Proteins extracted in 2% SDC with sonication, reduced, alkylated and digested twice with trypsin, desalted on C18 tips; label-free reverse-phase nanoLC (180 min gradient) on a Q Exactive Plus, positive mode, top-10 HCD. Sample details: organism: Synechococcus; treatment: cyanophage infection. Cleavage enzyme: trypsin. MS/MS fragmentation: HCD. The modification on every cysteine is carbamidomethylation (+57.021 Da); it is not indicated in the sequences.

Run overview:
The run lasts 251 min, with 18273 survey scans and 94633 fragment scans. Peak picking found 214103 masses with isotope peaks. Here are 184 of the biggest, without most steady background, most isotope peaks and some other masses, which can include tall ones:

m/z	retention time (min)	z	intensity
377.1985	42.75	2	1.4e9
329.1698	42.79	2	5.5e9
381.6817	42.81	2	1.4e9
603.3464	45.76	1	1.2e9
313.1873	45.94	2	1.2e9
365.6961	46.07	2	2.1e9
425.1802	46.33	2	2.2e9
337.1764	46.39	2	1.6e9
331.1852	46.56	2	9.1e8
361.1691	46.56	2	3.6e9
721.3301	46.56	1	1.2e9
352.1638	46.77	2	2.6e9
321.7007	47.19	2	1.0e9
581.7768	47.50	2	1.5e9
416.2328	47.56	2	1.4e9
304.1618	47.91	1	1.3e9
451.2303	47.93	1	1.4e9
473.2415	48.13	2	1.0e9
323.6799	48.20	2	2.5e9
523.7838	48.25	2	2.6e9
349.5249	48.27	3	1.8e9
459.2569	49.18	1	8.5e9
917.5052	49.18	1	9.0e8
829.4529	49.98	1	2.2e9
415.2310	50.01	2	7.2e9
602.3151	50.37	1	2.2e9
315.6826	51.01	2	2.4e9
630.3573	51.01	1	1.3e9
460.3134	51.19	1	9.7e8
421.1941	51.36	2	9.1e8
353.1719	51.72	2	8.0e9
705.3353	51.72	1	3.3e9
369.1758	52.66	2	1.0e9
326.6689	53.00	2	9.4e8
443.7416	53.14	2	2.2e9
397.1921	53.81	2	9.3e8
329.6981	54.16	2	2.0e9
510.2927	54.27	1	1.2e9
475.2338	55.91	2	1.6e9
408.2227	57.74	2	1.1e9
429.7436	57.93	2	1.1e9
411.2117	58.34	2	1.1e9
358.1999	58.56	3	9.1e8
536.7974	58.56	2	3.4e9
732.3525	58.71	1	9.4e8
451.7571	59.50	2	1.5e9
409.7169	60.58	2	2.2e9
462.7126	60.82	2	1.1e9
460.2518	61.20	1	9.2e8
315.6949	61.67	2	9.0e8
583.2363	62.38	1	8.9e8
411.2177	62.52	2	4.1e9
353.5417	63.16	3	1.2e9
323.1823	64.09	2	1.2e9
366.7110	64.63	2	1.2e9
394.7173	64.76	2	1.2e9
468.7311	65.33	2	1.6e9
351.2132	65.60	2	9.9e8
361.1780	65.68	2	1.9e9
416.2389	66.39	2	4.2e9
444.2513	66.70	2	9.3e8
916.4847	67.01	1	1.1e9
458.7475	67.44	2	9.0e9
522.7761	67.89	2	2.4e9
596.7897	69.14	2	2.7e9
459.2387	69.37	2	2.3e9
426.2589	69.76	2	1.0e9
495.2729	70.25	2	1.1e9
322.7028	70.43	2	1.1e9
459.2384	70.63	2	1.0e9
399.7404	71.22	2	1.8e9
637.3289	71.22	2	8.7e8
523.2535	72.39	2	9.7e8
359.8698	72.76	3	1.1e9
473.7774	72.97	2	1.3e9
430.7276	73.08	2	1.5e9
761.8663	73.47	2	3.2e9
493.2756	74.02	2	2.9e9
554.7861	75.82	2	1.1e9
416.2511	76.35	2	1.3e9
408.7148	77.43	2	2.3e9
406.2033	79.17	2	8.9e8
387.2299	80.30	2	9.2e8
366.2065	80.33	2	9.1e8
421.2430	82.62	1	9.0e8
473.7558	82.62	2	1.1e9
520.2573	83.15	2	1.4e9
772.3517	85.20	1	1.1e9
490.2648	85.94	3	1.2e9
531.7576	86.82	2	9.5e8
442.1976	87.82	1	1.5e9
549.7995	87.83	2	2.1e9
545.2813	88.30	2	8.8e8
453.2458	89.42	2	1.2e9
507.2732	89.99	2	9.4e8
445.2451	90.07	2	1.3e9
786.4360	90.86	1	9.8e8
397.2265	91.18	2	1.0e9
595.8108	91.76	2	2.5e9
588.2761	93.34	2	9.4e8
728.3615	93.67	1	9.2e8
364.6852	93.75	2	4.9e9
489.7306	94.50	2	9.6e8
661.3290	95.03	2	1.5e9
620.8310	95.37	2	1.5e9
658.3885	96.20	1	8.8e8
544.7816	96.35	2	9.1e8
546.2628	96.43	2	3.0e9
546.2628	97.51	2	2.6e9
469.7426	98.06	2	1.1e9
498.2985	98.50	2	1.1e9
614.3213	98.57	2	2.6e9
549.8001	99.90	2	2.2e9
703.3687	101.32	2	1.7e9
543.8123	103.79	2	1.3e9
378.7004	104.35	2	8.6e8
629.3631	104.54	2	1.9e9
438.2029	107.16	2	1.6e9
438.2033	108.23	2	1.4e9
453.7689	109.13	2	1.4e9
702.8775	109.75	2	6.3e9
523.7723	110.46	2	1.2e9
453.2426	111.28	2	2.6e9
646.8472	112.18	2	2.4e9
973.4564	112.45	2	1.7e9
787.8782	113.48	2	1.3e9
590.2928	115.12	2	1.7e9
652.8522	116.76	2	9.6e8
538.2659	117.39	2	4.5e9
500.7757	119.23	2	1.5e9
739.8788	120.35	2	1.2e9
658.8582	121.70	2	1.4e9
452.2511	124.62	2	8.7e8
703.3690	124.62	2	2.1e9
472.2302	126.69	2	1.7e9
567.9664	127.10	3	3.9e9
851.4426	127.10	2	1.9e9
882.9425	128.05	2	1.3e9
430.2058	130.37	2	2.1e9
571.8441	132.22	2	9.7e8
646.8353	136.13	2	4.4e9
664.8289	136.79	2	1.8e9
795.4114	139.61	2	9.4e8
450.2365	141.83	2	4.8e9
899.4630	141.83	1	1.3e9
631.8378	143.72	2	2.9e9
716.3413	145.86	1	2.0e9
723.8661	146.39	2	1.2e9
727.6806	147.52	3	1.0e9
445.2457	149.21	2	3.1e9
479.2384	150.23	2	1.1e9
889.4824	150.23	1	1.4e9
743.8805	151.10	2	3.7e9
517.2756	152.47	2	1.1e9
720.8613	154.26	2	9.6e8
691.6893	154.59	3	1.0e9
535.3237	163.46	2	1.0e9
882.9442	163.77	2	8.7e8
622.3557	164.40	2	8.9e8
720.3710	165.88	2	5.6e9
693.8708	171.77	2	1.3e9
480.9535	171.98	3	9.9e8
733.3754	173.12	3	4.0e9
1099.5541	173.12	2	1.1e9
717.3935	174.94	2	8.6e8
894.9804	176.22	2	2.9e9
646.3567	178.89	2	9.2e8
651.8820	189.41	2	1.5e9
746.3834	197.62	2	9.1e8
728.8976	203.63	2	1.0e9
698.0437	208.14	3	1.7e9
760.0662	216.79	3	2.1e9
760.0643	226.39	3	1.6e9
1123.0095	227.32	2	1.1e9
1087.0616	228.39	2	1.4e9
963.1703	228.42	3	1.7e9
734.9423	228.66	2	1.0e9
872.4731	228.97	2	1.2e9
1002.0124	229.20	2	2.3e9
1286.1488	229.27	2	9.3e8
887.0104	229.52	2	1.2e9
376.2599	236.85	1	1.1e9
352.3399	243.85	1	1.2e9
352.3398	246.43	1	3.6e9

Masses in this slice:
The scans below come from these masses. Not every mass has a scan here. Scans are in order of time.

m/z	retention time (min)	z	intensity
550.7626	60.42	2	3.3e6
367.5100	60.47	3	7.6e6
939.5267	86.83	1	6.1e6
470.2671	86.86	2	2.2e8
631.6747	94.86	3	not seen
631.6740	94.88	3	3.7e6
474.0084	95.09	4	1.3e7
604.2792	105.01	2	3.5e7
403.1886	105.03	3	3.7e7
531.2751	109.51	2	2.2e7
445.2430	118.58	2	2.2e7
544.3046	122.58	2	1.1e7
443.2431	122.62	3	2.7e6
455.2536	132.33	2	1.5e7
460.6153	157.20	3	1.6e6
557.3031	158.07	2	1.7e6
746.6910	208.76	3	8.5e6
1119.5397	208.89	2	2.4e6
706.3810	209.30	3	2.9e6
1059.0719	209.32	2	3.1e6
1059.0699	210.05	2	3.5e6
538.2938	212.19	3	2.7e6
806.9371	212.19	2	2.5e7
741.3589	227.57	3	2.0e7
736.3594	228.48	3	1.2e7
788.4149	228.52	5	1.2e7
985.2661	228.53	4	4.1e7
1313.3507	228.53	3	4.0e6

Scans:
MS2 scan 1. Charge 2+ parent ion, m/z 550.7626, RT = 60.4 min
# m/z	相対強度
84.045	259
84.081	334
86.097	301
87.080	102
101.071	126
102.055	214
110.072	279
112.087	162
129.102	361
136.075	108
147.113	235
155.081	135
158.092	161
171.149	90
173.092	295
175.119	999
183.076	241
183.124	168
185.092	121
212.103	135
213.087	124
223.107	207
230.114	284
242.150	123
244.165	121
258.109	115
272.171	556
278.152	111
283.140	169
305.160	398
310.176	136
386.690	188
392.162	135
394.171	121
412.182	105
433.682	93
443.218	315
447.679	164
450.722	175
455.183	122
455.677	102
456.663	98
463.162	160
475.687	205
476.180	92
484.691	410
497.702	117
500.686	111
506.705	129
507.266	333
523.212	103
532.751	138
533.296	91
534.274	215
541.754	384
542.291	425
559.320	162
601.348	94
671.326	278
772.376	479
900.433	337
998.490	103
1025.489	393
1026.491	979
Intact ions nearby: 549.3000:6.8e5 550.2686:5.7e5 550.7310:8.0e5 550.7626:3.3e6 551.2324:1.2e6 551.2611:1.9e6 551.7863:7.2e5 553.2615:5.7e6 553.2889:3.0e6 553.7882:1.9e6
Fragment assignments: 175.119 is y1; 443.218 is y3; 542.291 is y4; 671.326 is y5; 772.376 is y6; 386.690 is y6(2+); 900.433 is y8; 450.722 is y8(2+); 258.109 is b3; 158.092 is y1-17; 183.076 is b2-18; 412.182 is b5-18; 102.055 is a1; 173.092 is a2; 230.114 is a3; 541.754 is precursor-18(2+); 84.045 is immonium E-18; 110.072 is immonium H; 112.087 is immonium R-17
Candidates, best first: {"EAGATEVHMR": "confident"}

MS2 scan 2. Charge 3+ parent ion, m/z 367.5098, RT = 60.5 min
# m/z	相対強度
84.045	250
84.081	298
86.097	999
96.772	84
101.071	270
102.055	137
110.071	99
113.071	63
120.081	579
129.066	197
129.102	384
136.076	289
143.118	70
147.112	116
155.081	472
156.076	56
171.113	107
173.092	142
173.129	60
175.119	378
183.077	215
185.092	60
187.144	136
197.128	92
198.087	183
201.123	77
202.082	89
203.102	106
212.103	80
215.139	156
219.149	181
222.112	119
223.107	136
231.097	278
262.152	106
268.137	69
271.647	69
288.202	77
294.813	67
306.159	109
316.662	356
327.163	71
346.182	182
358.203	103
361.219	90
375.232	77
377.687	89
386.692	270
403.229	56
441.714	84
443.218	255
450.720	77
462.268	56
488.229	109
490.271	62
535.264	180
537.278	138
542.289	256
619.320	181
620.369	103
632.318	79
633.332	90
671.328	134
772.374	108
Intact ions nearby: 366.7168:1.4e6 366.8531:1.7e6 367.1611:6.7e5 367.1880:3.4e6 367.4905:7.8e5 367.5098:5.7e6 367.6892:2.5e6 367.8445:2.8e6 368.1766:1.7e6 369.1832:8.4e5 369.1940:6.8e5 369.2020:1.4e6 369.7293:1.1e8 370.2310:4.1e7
Same neutral mass as scan 1, at another charge and at about the same time. Shared peaks include scan 1's y1, y3, y4, y5, y6, y6(2+) and y8(2+).
Fragment assignments: 175.119 is y1; 306.159 is y2; 443.218 is y3; 222.112 is y3(2+); 542.289 is y4; 271.647 is y4(2+); 671.328 is y5; 772.374 is y6; 386.692 is y6(2+); 450.720 is y8(2+); 327.163 is y5-18(2+); 377.687 is y6-18(2+); 441.714 is y8-18(2+); 183.077 is b2-18; 102.055 is a1; 173.092 is a2; 84.045 is immonium E-18; 110.071 is immonium H
Candidates, best first: {"EAGATEVHMR": "confident"}

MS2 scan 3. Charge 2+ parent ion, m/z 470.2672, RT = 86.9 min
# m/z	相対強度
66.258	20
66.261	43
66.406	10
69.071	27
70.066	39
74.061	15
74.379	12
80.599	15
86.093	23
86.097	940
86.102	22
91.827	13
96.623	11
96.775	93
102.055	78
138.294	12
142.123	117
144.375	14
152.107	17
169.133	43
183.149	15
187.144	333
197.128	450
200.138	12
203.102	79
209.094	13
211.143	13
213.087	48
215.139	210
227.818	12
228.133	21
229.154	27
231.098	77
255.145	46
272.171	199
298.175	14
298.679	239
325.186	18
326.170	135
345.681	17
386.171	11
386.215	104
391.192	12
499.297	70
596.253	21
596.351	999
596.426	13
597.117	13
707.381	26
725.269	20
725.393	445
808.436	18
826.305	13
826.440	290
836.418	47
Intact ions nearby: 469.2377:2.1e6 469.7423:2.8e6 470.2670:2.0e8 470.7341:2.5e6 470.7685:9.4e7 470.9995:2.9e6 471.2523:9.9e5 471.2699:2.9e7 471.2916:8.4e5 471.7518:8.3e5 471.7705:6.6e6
Fragment assignments: 272.171 is y2; 386.215 is y3; 499.297 is y4; 596.351 is y5; 298.679 is y5(2+); 725.393 is y6; 826.440 is y7; 215.139 is b2; 255.145 is y2-17; 707.381 is y6-18; 808.436 is y7-18; 197.128 is b2-18; 326.170 is b3-18; 187.144 is a2; 183.149 is internal PL-28; 200.138 is internal LN-28; 203.102 is internal TE-28; 211.143 is internal PL; 213.087 is internal TE-18; 228.133 is internal LN; 231.098 is internal TE; 325.186 is internal PLN; 70.066 is immonium P; 74.061 is immonium T; 86.097 is immonium L/I; 102.055 is immonium E
Candidates, best first: {"ITEPLNPR": "confident"}

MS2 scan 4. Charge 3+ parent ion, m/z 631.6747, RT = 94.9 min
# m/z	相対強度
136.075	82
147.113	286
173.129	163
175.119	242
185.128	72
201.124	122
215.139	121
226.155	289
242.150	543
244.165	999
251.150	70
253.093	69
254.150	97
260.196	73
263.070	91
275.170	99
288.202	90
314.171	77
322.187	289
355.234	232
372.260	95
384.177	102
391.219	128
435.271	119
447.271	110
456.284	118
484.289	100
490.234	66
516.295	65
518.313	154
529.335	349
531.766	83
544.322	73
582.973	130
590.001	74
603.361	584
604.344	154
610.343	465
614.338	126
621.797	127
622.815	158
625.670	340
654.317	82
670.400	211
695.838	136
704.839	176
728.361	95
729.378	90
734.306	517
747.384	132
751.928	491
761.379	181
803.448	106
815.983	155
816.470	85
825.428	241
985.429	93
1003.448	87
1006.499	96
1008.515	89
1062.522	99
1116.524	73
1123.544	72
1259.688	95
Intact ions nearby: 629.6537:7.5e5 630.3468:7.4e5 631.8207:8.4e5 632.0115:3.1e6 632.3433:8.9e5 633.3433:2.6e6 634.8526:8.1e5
Fragment assignments: 147.113 is y1; 244.165 is y2; 372.260 is y3; 803.448 is y7; 670.400 is y12(2+); 751.928 is y13(2+); 815.983 is y14(2+); 544.322 is y14(3+); 263.070 is b2; 384.177 is b6(2+); 654.317 is b11(2+); 704.839 is b12(2+); 761.379 is b13(2+); 825.428 is b14(2+); 226.155 is y2-18; 355.234 is y3-17; 695.838 is b12-18(2+); 610.343 is precursor-64(3+); 625.670 is precursor-18(3+); 136.075 is immonium Y
Candidates, best first: {"M(+15.99)N(+0.98)KYGRPLLGCTIKPK": "confident"}

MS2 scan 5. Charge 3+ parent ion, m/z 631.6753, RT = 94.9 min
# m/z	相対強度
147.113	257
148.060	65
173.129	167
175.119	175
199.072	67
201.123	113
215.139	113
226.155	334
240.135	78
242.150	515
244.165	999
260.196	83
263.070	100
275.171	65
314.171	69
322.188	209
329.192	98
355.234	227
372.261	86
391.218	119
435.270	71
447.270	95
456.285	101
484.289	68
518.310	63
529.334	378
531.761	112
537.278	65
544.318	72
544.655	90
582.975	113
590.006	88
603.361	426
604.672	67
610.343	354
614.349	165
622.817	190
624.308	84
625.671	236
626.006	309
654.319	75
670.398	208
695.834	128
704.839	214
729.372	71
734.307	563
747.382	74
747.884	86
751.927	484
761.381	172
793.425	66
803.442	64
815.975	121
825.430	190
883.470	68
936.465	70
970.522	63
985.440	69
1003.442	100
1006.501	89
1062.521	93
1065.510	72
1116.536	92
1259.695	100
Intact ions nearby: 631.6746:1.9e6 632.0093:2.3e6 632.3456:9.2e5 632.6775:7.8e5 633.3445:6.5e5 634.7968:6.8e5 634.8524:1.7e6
Same precursor as scan 4 and at about the same time. The peaks in common include scan 4's y1, y2, y3, y7, y12(2+), y13(2+), y14(2+) and y14(3+).
Fragment assignments: 147.113 is y1; 244.165 is y2; 372.261 is y3; 803.442 is y7; 670.398 is y12(2+); 751.927 is y13(2+); 815.975 is y14(2+); 544.318 is y14(3+); 263.070 is b2; 654.319 is b11(2+); 704.839 is b12(2+); 761.381 is b13(2+); 825.430 is b14(2+); 226.155 is y2-18; 355.234 is y3-17; 199.072 is b2-64; 537.278 is b9-17(2+); 695.834 is b12-18(2+); 610.343 is precursor-64(3+); 625.671 is precursor-18(3+); 626.006 is precursor-17(3+); 544.655 is y14(3+) M+1
Candidates, best first: {"M(+15.99)N(+0.98)KYGRPLLGCTIKPK": "confident"}

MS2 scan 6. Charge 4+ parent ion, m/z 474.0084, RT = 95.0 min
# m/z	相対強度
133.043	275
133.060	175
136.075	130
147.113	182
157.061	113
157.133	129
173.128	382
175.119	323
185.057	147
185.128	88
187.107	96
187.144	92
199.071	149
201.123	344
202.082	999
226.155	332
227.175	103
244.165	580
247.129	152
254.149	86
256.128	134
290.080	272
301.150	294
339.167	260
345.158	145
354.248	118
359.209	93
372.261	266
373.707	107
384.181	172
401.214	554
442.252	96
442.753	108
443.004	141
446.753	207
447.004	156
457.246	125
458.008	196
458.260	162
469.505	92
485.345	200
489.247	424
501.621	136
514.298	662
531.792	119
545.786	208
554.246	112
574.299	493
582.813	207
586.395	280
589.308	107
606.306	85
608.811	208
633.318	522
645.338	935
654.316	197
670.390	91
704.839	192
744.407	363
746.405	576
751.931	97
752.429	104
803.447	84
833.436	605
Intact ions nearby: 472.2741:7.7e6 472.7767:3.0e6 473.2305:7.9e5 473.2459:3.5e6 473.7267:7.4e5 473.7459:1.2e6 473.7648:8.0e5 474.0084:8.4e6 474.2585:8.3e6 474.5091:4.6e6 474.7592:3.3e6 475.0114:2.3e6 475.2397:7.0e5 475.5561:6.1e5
Same neutral mass as scan 5, in a different charge state and at about the same time. Recurring here: scan 5's b11(2+), b12(2+), y1, y2, y3, y7, y12(2+) and y13(2+).
Fragment assignments: 147.113 is y1; 244.165 is y2; 372.261 is y3; 485.345 is y4; 586.395 is y5; 803.447 is y7; 670.390 is y12(2+); 751.931 is y13(2+); 501.621 is y13(3+); 384.181 is b6(2+); 489.247 is b8(2+); 545.786 is b9(2+); 574.299 is b10(2+); 654.316 is b11(2+); 704.839 is b12(2+); 226.155 is y2-18; 354.248 is y3-18; 199.071 is b2-64; 458.008 is precursor-64(4+); 469.505 is precursor-18(4+); 133.043 is immonium C(cam); 136.075 is immonium Y; 458.260 is precursor-64(4+) M+1; 752.429 is y13(2+) M+1
Candidates, best first: {"M(+15.99)N(+0.98)KYGRPLLGCTIKPK": "confident"}

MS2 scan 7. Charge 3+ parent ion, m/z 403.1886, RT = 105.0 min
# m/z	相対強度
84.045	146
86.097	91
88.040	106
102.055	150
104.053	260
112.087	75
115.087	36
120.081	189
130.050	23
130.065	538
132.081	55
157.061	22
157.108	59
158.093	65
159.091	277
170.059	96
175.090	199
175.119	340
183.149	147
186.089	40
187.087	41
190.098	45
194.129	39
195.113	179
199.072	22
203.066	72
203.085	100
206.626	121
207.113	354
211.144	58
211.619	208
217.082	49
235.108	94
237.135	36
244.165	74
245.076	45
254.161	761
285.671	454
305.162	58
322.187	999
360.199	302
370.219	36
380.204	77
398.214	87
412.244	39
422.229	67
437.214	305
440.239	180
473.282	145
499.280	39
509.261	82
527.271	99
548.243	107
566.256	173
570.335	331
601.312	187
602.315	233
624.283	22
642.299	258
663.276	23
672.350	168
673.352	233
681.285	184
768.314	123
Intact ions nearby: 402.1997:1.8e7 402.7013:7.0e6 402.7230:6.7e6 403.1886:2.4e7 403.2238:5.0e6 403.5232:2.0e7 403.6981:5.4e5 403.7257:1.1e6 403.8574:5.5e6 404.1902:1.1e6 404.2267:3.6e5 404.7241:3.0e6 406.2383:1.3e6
Fragment assignments: 175.119 is y1; 322.187 is y2; 566.256 is y4; 681.285 is y5; 768.314 is y6; 254.161 is b2; 440.239 is b3; 527.271 is b4; 642.299 is b5; 157.108 is y1-18; 158.093 is y1-17; 305.162 is y2-17; 548.243 is y4-18; 663.276 is y5-18; 237.135 is b2-17; 422.229 is b3-18; 211.619 is b3-18(2+); 509.261 is b4-18; 624.283 is b5-18; 412.244 is a3; 499.280 is a4; 203.066 is internal SD; 217.082 is internal DE-28; 245.076 is internal DE; 84.045 is immonium E-18; 88.040 is immonium D; 102.055 is immonium E; 112.087 is immonium R-17; 120.081 is immonium F; 159.091 is immonium W
Candidates, best first: {"RPWSDDEFR": "probable", "RPWSDEDFR": "unlikely"}
The peaks leave doubt about the order of one residue pair.

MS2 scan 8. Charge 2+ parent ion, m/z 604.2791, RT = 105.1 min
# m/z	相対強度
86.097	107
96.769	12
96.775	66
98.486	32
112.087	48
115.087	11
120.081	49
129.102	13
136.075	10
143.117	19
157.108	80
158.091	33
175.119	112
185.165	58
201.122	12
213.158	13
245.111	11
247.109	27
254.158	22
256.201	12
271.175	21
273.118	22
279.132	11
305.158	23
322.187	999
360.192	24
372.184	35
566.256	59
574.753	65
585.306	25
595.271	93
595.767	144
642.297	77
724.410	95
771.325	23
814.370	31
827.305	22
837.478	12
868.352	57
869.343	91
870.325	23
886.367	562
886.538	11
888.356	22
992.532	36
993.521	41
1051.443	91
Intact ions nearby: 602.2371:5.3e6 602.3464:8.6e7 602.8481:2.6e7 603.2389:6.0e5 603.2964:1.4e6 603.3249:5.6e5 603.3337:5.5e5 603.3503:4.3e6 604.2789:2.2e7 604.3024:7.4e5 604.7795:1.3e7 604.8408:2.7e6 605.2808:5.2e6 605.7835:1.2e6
The same neutral mass as scan 7, at another charge and at about the same time. Recurring here: that scan's b2, b5, y1, y2 and y4.
Fragment assignments: 175.119 is y1; 322.187 is y2; 566.256 is y4; 1051.443 is y8; 254.158 is b2; 642.297 is b5; 886.367 is b7; 157.108 is y1-18; 158.091 is y1-17; 305.158 is y2-17; 868.352 is b7-18; 869.343 is b7-17; 595.271 is precursor-18(2+); 595.767 is precursor-17(2+); 112.087 is immonium R-17; 120.081 is immonium F
Candidates, best first: {"RPWSDDEFR": "likely", "RPWSDEDFR": "unlikely"}
The peaks leave doubt about the order of one residue pair.

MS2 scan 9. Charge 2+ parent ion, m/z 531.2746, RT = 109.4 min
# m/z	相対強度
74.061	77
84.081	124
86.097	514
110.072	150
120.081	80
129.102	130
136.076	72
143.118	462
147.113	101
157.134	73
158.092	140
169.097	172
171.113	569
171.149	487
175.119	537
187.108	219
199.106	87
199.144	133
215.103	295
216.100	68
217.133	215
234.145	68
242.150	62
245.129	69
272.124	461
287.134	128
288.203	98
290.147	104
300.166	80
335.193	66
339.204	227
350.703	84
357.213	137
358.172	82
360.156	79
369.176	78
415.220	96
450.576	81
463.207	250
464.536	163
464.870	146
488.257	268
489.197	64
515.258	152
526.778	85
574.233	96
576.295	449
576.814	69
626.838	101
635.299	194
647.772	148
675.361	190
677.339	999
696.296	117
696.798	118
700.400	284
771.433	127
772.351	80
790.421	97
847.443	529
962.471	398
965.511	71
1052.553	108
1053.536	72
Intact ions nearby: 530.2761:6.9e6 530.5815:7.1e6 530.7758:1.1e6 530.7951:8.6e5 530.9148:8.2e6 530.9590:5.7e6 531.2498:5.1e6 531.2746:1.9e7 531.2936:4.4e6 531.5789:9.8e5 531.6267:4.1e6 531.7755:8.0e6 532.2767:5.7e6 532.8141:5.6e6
Fragment assignments: 175.119 is y1; 463.207 is y3; 576.295 is y4; 677.339 is y5; 790.421 is y6; 847.443 is y7; 962.471 is y8; 215.103 is b2; 272.124 is b3; 158.092 is y1-17; 415.220 is y7-18(2+); 187.108 is a2; 143.118 is internal GL-28; 171.113 is internal GL; 74.061 is immonium T; 86.097 is immonium L/I
Candidates, best first: {"VDGLTLCQR": "confident"}

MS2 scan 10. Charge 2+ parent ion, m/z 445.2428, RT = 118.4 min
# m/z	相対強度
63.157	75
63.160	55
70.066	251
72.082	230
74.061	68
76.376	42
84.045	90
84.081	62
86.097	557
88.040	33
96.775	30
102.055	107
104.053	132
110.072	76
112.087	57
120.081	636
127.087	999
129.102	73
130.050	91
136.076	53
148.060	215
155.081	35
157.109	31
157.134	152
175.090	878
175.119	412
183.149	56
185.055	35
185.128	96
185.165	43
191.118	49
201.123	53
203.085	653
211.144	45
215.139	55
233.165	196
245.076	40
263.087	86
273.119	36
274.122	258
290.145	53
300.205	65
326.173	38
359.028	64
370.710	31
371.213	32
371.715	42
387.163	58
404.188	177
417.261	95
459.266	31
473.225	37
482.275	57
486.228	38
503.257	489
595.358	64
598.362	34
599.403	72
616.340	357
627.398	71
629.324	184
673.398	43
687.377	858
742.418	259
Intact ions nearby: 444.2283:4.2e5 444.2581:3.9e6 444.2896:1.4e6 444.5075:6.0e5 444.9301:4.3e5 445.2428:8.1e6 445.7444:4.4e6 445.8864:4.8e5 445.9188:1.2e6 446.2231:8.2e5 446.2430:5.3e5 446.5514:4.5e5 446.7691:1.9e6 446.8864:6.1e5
Fragment assignments: none
Candidates, best first: unassigned

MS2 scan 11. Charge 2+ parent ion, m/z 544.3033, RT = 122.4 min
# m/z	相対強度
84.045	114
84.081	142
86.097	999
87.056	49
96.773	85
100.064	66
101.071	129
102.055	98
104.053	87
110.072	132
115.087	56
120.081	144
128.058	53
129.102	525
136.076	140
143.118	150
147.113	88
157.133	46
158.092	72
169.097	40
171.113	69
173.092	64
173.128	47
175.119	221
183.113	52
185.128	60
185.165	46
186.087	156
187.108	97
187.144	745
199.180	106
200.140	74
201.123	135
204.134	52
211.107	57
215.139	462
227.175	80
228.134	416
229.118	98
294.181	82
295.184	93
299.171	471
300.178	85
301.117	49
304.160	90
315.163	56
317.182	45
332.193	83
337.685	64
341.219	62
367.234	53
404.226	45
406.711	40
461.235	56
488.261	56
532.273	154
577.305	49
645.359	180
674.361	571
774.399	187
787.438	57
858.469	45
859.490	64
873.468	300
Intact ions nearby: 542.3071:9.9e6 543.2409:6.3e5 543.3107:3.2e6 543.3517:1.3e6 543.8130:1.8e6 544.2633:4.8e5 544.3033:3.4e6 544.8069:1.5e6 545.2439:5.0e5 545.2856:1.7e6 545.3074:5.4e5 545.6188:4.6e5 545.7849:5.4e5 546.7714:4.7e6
Fragment assignments: 147.113 is y1; 204.134 is y2; 332.193 is y3; 461.235 is y4; 532.273 is y5; 645.359 is y6; 774.399 is y7; 873.468 is y8; 215.139 is b2; 129.102 is y1-18; 187.108 is y2-17; 315.163 is y3-17; 187.144 is a2; 84.045 is immonium E-18; 84.081 is immonium K-17; 86.097 is immonium L/I; 101.071 is immonium Q; 102.055 is immonium E
Candidates, best first: {"TLVELAEQGK": "confident"}

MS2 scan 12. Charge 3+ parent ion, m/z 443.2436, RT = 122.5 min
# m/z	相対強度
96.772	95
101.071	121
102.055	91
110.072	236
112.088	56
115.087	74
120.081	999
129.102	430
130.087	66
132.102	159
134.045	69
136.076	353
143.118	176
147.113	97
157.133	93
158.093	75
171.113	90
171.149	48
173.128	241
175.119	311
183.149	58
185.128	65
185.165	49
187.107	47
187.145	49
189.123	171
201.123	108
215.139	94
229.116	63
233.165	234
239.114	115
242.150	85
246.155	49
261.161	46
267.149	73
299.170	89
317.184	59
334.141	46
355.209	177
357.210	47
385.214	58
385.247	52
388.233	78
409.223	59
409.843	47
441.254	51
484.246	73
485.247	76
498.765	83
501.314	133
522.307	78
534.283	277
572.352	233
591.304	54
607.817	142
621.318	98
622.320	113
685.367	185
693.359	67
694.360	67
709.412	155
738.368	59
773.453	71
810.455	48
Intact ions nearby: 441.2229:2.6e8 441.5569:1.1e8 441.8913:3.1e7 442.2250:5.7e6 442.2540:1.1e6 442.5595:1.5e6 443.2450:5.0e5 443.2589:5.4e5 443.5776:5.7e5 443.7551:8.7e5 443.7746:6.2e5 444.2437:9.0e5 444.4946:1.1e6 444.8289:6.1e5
Fragment assignments: 175.119 is y1; 246.155 is y2; 388.233 is y4; 501.314 is y5; 572.352 is y6; 709.412 is y7; 355.209 is y7(2+); 810.455 is y8; 441.254 is y9(2+); 498.765 is y10(2+); 534.283 is y11(2+); 607.817 is y12(2+); 261.161 is b2; 158.093 is y1-17; 233.165 is a2; 157.133 is internal AI-28; 185.128 is internal AI; 239.114 is internal TH; 334.141 is internal FAD; 110.072 is immonium H; 112.088 is immonium R-17; 120.081 is immonium F
Candidates, best first: {"IFADATHAIAAAR": "confident"}

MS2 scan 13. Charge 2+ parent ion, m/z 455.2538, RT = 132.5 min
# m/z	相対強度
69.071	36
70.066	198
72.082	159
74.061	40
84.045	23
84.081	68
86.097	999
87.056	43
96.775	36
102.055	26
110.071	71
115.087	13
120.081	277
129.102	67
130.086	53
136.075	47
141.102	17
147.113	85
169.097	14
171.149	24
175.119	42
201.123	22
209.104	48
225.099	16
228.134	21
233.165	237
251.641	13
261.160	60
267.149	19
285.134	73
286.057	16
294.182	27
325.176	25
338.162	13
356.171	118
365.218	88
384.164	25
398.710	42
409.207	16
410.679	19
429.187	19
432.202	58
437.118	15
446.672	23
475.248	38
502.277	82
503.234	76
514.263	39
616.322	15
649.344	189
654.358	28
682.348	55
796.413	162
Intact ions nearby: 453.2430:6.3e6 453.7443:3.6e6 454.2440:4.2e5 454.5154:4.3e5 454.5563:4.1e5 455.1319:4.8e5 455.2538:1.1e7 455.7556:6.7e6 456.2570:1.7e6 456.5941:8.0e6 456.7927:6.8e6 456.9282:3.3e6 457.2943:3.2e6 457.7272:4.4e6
Fragment assignments: 147.113 is y1; 294.182 is y2; 365.218 is y3; 502.277 is y4; 251.641 is y4(2+); 649.344 is y5; 325.176 is y5(2+); 796.413 is y6; 398.710 is y6(2+); 261.160 is b2; 616.322 is b5; 129.102 is y1-18; 130.086 is y1-17; 233.165 is a2; 209.104 is internal HA; 285.134 is internal FH; 356.171 is internal FHA; 432.202 is internal FFH; 84.081 is immonium K-17; 86.097 is immonium L/I; 110.071 is immonium H; 120.081 is immonium F
Candidates, best first: {"IFFHAFK": "confident"}

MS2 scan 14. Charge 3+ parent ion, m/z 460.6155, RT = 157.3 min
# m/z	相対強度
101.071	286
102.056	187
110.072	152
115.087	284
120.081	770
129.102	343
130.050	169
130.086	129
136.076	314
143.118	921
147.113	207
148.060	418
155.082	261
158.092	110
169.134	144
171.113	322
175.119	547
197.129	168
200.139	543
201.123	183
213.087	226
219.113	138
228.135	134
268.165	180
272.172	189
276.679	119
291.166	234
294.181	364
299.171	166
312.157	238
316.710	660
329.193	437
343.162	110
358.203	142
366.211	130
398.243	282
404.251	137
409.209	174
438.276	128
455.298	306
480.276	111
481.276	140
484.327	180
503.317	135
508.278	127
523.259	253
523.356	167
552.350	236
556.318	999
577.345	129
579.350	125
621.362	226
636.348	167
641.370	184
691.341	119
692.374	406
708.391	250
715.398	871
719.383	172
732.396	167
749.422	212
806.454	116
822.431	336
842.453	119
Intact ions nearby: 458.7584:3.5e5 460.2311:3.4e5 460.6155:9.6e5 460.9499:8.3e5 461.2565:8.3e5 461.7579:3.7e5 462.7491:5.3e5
Fragment assignments: 147.113 is y1; 291.166 is y3; 404.251 is y4; 503.317 is y5; 715.398 is y7; 358.203 is y7(2+); 455.298 is b4; 552.350 is b5; 276.679 is b5(2+); 129.102 is y1-18; 130.086 is y1-17; 438.276 is b4-17; 268.165 is b5-17(2+)
Candidates, best first: {"VKLNPLPDVLSGK": "probable"}

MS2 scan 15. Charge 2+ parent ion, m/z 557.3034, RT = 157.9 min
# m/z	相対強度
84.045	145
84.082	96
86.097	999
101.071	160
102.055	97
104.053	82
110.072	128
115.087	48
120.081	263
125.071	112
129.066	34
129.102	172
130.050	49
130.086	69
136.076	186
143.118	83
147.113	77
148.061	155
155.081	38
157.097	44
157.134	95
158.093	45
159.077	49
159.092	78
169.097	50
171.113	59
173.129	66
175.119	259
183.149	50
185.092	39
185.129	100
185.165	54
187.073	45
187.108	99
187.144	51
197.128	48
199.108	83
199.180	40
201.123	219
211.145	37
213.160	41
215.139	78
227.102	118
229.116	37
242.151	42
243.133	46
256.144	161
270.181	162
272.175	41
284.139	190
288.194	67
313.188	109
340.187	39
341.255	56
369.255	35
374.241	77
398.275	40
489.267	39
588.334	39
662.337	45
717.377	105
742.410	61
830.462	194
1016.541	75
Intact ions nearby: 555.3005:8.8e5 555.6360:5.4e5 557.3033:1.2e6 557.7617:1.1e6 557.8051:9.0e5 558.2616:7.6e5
Fragment assignments: 147.113 is y1; 374.241 is y4; 489.267 is y5; 588.334 is y6; 717.377 is y7; 830.462 is y8; 1016.541 is y9; 284.139 is b2; 129.102 is y1-18; 130.086 is y1-17; 256.144 is a2; 84.045 is immonium E-18; 84.082 is immonium K-17; 86.097 is immonium L/I; 102.055 is immonium E; 159.092 is immonium W
Candidates, best first: {"PWIEVDGGLK": "likely", "PWIEVDGGIK": "unlikely"}
These differ only by I and L, which have the same mass.

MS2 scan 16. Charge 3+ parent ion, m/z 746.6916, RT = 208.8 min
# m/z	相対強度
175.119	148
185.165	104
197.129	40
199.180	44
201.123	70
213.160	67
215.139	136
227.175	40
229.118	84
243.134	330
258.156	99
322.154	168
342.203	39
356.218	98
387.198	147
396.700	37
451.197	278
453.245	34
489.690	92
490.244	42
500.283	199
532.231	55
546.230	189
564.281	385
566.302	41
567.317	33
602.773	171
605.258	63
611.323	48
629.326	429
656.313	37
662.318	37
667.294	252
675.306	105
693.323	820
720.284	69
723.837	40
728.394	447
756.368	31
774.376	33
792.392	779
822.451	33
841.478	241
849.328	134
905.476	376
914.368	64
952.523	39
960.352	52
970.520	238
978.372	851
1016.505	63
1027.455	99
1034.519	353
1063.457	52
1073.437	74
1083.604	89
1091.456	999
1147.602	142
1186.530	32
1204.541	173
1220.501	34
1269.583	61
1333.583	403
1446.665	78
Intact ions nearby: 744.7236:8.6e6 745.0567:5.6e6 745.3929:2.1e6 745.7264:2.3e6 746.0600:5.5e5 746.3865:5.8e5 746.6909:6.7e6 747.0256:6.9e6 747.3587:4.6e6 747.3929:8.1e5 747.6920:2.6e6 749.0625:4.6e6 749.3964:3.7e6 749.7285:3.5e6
Fragment assignments: 175.119 is y1; 322.154 is y2; 451.197 is y3; 564.281 is y4; 693.323 is y5; 792.392 is y6; 396.700 is y6(2+); 905.476 is y7; 453.245 is y7(2+); 1034.519 is y8; 1147.602 is y9; 605.258 is b5; 720.284 is b6; 849.328 is b7; 978.372 is b8; 489.690 is b8(2+); 1091.456 is b9; 546.230 is b9(2+); 1204.541 is b10; 602.773 is b10(2+); 1333.583 is b11; 667.294 is b11(2+); 1446.665 is b12; 723.837 is b12(2+); 258.156 is y2-64; 387.198 is y3-64; 500.283 is y4-64; 629.326 is y5-64; 675.306 is y5-18; 728.394 is y6-64; 774.376 is y6-18; 841.478 is y7-64; 970.520 is y8-64; 1016.505 is y8-18; 1083.604 is y9-64; 914.368 is b8-64; 960.352 is b8-18; 1027.455 is b9-64; 1073.437 is b9-18; 1186.530 is b10-18; 1269.583 is b11-64; 1063.457 is a9; 185.165 is internal LV-28; 199.180 is internal IL-28; 201.123 is internal VE-28; 213.160 is internal LV; 215.139 is internal EI-28; 227.175 is internal IL; 229.118 is internal VE; 243.134 is internal EI; 342.203 is internal ELV; 356.218 is internal EIL
Candidates, best first: {"KDM(+15.99)VDDEEILELVELEM(+15.99)R": "confident"}

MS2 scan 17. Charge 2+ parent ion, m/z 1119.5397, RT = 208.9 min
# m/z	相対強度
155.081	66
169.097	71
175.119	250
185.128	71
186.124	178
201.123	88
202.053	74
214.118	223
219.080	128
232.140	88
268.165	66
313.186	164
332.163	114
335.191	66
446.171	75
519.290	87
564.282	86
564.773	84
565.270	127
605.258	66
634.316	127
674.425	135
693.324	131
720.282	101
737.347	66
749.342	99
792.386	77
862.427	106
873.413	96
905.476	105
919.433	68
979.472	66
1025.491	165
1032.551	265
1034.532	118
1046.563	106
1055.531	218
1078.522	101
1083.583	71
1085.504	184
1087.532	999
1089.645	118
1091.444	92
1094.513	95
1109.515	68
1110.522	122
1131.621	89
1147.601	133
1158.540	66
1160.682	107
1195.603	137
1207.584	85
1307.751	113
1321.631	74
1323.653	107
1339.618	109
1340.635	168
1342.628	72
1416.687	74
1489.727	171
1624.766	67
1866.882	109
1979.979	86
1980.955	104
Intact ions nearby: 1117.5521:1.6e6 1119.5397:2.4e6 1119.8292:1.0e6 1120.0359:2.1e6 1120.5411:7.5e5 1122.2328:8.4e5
Same neutral mass as scan 16, in a different charge state and at about the same time. The peaks in common include scan 16's b9, y1, y4, y5, y6, y7, y8 and y9.
Fragment assignments: 175.119 is y1; 564.282 is y4; 693.324 is y5; 792.386 is y6; 905.476 is y7; 1034.532 is y8; 1147.601 is y9; 605.258 is b5; 720.282 is b6; 1091.444 is b9; 1087.532 is precursor-64(2+); 1110.522 is precursor-18(2+)
Candidates, best first: {"KDM(+15.99)VDDEEILELVELEM(+15.99)R": "probable"}

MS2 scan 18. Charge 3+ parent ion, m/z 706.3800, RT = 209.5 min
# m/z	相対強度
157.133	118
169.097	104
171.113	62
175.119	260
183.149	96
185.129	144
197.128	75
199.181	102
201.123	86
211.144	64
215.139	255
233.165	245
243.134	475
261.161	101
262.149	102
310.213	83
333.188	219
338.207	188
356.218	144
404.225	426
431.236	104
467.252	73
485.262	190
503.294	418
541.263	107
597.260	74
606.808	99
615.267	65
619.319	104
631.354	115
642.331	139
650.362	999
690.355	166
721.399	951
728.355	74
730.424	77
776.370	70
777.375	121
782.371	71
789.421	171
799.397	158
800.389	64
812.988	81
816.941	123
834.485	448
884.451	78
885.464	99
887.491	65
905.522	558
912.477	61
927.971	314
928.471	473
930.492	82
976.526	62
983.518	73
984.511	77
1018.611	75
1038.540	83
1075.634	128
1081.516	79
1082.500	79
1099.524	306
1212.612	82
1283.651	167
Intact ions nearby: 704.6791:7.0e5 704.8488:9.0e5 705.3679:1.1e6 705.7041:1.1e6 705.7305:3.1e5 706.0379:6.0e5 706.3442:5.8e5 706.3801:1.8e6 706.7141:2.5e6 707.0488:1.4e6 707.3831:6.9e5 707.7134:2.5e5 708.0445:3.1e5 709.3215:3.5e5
Fragment assignments: 175.119 is y1; 262.149 is y2; 333.188 is y3; 404.225 is y4; 503.294 is y5; 650.362 is y6; 721.399 is y7; 834.485 is y8; 905.522 is y9; 1018.611 is y10; 1075.634 is y11; 816.941 is y17(2+); 243.134 is b2; 356.218 is b3; 485.262 is b4; 1099.524 is b11; 1212.612 is b12; 1283.651 is b13; 338.207 is b3-18; 467.252 is b4-18; 1081.516 is b11-18; 1082.500 is b11-17; 215.139 is a2; 157.133 is internal IA-28; 171.113 is internal GI; 185.129 is internal IA
Candidates, best first: {"ELIEPTSGNTGIALAFVAASR": "confident"}

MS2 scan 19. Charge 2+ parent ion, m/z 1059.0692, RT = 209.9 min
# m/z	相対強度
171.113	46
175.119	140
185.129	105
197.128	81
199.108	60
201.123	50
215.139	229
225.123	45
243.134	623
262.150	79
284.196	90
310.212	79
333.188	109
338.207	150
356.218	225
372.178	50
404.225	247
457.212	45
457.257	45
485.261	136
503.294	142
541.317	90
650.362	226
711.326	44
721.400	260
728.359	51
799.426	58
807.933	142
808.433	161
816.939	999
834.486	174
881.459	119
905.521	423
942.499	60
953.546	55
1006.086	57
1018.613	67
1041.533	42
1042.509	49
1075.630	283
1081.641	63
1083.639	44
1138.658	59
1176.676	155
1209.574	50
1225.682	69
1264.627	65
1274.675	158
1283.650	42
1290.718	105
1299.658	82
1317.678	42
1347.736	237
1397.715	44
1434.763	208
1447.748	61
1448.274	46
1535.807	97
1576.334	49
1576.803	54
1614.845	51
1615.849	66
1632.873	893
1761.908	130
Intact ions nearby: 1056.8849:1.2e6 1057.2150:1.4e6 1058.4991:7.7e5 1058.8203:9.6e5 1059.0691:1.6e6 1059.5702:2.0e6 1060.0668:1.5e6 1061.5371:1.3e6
Same neutral mass as scan 18, in a different charge state and at about the same time. Recurring here: scan 18's y5, y6, y7, y8, y9, y10, y11 and y17(2+).
Fragment assignments: 175.119 is y1; 262.150 is y2; 333.188 is y3; 404.225 is y4; 503.294 is y5; 650.362 is y6; 721.400 is y7; 834.486 is y8; 905.521 is y9; 1018.613 is y10; 1075.630 is y11; 1176.676 is y12; 1290.718 is y13; 1347.736 is y14; 1434.763 is y15; 1535.807 is y16; 1632.873 is y17; 816.939 is y17(2+); 1761.908 is y18; 881.459 is y18(2+); 243.134 is b2; 356.218 is b3; 485.261 is b4; 1042.509 is b10; 1283.650 is b13; 1614.845 is b16; 1615.849 is y17-17; 807.933 is y17-18(2+); 808.433 is y17-17(2+); 225.123 is b2-18; 338.207 is b3-18; 215.139 is a2; 171.113 is internal GI; 185.129 is internal IA; 199.108 is internal PT
Candidates, best first: {"ELIEPTSGNTGIALAFVAASR": "confident"}

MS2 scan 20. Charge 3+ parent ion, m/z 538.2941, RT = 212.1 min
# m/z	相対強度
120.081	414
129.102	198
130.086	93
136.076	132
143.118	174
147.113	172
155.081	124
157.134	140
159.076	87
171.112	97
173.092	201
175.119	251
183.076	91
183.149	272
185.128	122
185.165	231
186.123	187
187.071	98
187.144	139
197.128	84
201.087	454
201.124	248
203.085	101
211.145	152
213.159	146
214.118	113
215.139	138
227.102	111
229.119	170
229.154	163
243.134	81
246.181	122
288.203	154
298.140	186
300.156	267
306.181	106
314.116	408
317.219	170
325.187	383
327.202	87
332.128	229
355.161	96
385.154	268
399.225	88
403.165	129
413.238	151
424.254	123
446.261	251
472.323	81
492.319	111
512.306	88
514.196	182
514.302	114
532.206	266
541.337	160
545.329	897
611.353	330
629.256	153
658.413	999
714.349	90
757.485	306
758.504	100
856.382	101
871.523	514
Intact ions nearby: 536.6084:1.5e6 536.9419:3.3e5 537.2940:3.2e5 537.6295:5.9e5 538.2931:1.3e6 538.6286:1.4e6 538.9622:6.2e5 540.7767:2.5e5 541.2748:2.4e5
Fragment assignments: 147.113 is y1; 246.181 is y2; 317.219 is y3; 446.261 is y4; 545.329 is y5; 658.413 is y6; 757.485 is y7; 871.523 is y8; 541.337 is y10(2+); 201.087 is b2; 332.128 is b3; 403.165 is b4; 532.206 is b5; 629.256 is b6; 856.382 is b8; 129.102 is y1-18; 130.086 is y1-17; 229.154 is y2-17; 183.076 is b2-18; 314.116 is b3-18; 385.154 is b4-18; 514.196 is b5-18; 173.092 is a2; 143.118 is internal AV-28; 171.112 is internal AV; 183.149 is internal PL-28; 185.165 is internal VI-28; 186.123 is internal NV-28; 201.124 is internal VE-28; 203.085 is internal AM; 211.145 is internal PL; 213.159 is internal VI; 214.118 is internal NV; 227.102 is internal EP; 229.119 is internal VE; 298.140 is internal AEP; 300.156 is internal VEA; 325.187 is internal PLN; 327.202 is internal LNV; 399.225 is internal VEAV; 413.238 is internal IVEA; 424.254 is internal PLNV
Candidates, best first: {"EAMAEPLNVIVEAVK": "confident"}

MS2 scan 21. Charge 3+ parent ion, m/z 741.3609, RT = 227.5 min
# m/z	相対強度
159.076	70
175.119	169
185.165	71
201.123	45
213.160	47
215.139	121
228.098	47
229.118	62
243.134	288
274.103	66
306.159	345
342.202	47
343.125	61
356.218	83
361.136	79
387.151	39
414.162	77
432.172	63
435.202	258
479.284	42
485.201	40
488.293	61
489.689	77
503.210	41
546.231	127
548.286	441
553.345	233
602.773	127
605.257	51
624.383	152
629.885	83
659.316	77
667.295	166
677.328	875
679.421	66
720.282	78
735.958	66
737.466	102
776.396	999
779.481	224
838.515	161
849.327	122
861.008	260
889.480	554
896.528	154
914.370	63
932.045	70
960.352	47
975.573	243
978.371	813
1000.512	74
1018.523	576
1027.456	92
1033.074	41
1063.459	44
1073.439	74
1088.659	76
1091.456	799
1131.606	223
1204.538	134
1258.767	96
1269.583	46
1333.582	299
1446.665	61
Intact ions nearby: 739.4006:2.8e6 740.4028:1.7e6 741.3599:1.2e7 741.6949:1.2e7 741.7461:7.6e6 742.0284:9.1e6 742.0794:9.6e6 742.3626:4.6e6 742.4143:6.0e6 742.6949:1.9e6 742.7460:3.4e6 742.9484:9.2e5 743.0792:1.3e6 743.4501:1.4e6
Against scan 16, this peptide measures about 15.99 Da lighter. The peaks in common include scan 16's b9, b9(2+), b10, b10(2+), b11, b11(2+), b12 and y1. Moved by the same mass: that scan's y2 to 306.159, y3 to 435.202, y4 to 548.286, y5 to 677.328, y6 to 776.396.
Fragment assignments: 175.119 is y1; 306.159 is y2; 435.202 is y3; 548.286 is y4; 677.328 is y5; 776.396 is y6; 889.480 is y7; 1018.523 is y8; 1131.606 is y9; 605.257 is b5; 720.282 is b6; 849.327 is b7; 978.371 is b8; 489.689 is b8(2+); 1091.456 is b9; 546.231 is b9(2+); 1204.538 is b10; 602.773 is b10(2+); 1333.582 is b11; 667.295 is b11(2+); 1446.665 is b12; 659.316 is y5-18; 1000.512 is y8-18; 914.370 is b8-64; 960.352 is b8-18; 1027.456 is b9-64; 1073.439 is b9-18; 1269.583 is b11-64; 1063.459 is a9; 185.165 is internal LV-28; 201.123 is internal VE-28; 213.160 is internal LV; 215.139 is internal EI-28; 229.118 is internal VE; 243.134 is internal EI; 342.202 is internal ELV; 356.218 is internal EIL
Candidates, best first: {"KDM(+15.99)VDDEEILELVELEMR": "confident"}

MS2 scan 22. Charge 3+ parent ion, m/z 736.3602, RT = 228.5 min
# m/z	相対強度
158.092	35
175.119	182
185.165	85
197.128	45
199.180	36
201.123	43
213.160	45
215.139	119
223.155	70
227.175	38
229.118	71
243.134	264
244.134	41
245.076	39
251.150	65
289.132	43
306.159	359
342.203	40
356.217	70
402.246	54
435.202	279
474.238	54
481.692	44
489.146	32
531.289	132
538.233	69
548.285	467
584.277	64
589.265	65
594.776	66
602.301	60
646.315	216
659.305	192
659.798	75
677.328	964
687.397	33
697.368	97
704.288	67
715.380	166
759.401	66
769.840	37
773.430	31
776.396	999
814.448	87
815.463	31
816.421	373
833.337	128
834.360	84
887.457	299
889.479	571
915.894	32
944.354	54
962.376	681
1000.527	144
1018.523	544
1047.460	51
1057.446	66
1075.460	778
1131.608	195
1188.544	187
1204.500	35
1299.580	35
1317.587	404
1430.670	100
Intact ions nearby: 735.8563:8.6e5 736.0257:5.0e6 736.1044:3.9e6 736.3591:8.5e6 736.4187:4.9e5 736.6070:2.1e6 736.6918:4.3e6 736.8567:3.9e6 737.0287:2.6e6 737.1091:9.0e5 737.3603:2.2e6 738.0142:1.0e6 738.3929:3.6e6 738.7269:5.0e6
Fragment assignments: 175.119 is y1; 306.159 is y2; 435.202 is y3; 548.285 is y4; 677.328 is y5; 776.396 is y6; 889.479 is y7; 1018.523 is y8; 1131.608 is y9; 474.238 is b4; 589.265 is b5; 704.288 is b6; 833.337 is b7; 962.376 is b8; 481.692 is b8(2+); 1075.460 is b9; 538.233 is b9(2+); 1188.544 is b10; 594.776 is b10(2+); 1317.587 is b11; 1430.670 is b12; 158.092 is y1-17; 289.132 is y2-17; 1057.446 is b9-18; 1299.580 is b11-18; 1047.460 is a9; 185.165 is internal LV-28; 199.180 is internal IL-28; 201.123 is internal VE-28; 213.160 is internal LV; 215.139 is internal EI-28; 227.175 is internal IL; 229.118 is internal VE; 243.134 is internal EI; 245.076 is internal DE; 342.203 is internal ELV; 356.217 is internal EIL; 489.146 is internal DDEE
Candidates, best first: {"KDMVDDEEILELVELEMR picked at isotope +1": "confident"}

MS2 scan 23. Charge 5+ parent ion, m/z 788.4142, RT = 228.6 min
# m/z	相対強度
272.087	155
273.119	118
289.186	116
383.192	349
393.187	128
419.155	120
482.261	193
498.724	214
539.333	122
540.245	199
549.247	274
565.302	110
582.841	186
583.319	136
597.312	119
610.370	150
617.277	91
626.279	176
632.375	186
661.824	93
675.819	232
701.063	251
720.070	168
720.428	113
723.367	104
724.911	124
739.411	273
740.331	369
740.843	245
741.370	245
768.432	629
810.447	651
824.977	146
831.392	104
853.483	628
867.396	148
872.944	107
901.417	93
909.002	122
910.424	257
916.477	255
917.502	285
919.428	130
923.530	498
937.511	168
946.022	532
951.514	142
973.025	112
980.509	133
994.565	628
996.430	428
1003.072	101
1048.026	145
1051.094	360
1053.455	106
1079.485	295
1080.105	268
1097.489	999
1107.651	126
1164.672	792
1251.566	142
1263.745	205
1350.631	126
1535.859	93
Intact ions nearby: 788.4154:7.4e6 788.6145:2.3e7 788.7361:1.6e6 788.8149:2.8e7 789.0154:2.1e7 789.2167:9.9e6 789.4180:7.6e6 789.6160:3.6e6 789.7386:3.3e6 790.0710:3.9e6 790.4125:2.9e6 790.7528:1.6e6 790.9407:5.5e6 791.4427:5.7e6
Fragment assignments: 289.186 is y3; 539.333 is y5; 610.370 is y6; 739.411 is y7; 810.447 is y8; 923.530 is y9; 994.565 is y10; 1107.651 is y11; 1164.672 is y12; 582.841 is y12(2+); 1263.745 is y13; 632.375 is y13(2+); 724.911 is y15(2+); 1535.859 is y16; 768.432 is y16(2+); 824.977 is y17(2+); 853.483 is y18(2+); 917.502 is y19(2+); 946.022 is y20(2+); 1051.094 is y22(2+); 701.063 is y22(3+); 720.070 is y23(3+); 393.187 is b4; 867.396 is b8; 996.430 is b9; 498.724 is b9(2+); 1097.489 is b10; 549.247 is b10(2+); 1251.566 is b12; 626.279 is b12(2+); 1350.631 is b13; 675.819 is b13(2+); 740.331 is b14(2+); 919.428 is b18(2+); 909.002 is y19-17(2+); 937.511 is y20-17(2+); 1079.485 is b10-18; 540.245 is b10-18(2+); 617.277 is b12-18(2+); 831.392 is b16-18(2+); 910.424 is b18-18(2+); 273.119 is internal SNA; 383.192 is internal PGVE; 482.261 is internal PGVEV
Candidates, best first: {"TPGHPETFETPGVEVTTGPLGQGISNAVGLAIAEAHLAAK": "confident"}

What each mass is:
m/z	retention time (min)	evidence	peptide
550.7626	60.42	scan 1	EAGATEVHMR
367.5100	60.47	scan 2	EAGATEVHMR
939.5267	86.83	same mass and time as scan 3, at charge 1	ITEPLNPR
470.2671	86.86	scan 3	ITEPLNPR
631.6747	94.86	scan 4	M(+15.99)N(+0.98)KYGRPLLGCTIKPK
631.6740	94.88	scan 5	M(+15.99)N(+0.98)KYGRPLLGCTIKPK
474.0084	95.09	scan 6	M(+15.99)N(+0.98)KYGRPLLGCTIKPK
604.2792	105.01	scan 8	RPWSDDEFR (uncertain)
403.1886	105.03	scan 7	RPWSDDEFR
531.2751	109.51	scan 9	VDGLTLCQR
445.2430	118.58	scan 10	unknown
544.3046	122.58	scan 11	TLVELAEQGK
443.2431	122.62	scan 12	IFADATHAIAAAR
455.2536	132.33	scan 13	IFFHAFK
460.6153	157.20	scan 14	VKLNPLPDVLSGK
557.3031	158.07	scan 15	PWIEVDGGLK (I or L uncertain)
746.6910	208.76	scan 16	KDM(+15.99)VDDEEILELVELEM(+15.99)R
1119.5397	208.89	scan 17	KDM(+15.99)VDDEEILELVELEM(+15.99)R
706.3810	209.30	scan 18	ELIEPTSGNTGIALAFVAASR
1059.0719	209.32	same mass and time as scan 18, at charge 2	ELIEPTSGNTGIALAFVAASR
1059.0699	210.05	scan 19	ELIEPTSGNTGIALAFVAASR
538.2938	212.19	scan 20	EAMAEPLNVIVEAVK
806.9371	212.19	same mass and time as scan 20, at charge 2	EAMAEPLNVIVEAVK
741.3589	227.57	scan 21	KDM(+15.99)VDDEEILELVELEMR
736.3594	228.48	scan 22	KDMVDDEEILELVELEMR picked at isotope +1
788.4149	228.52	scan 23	TPGHPETFETPGVEVTTGPLGQGISNAVGLAIAEAHLAAK
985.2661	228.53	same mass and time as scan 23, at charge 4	TPGHPETFETPGVEVTTGPLGQGISNAVGLAIAEAHLAAK
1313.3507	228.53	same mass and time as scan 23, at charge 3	TPGHPETFETPGVEVTTGPLGQGISNAVGLAIAEAHLAAK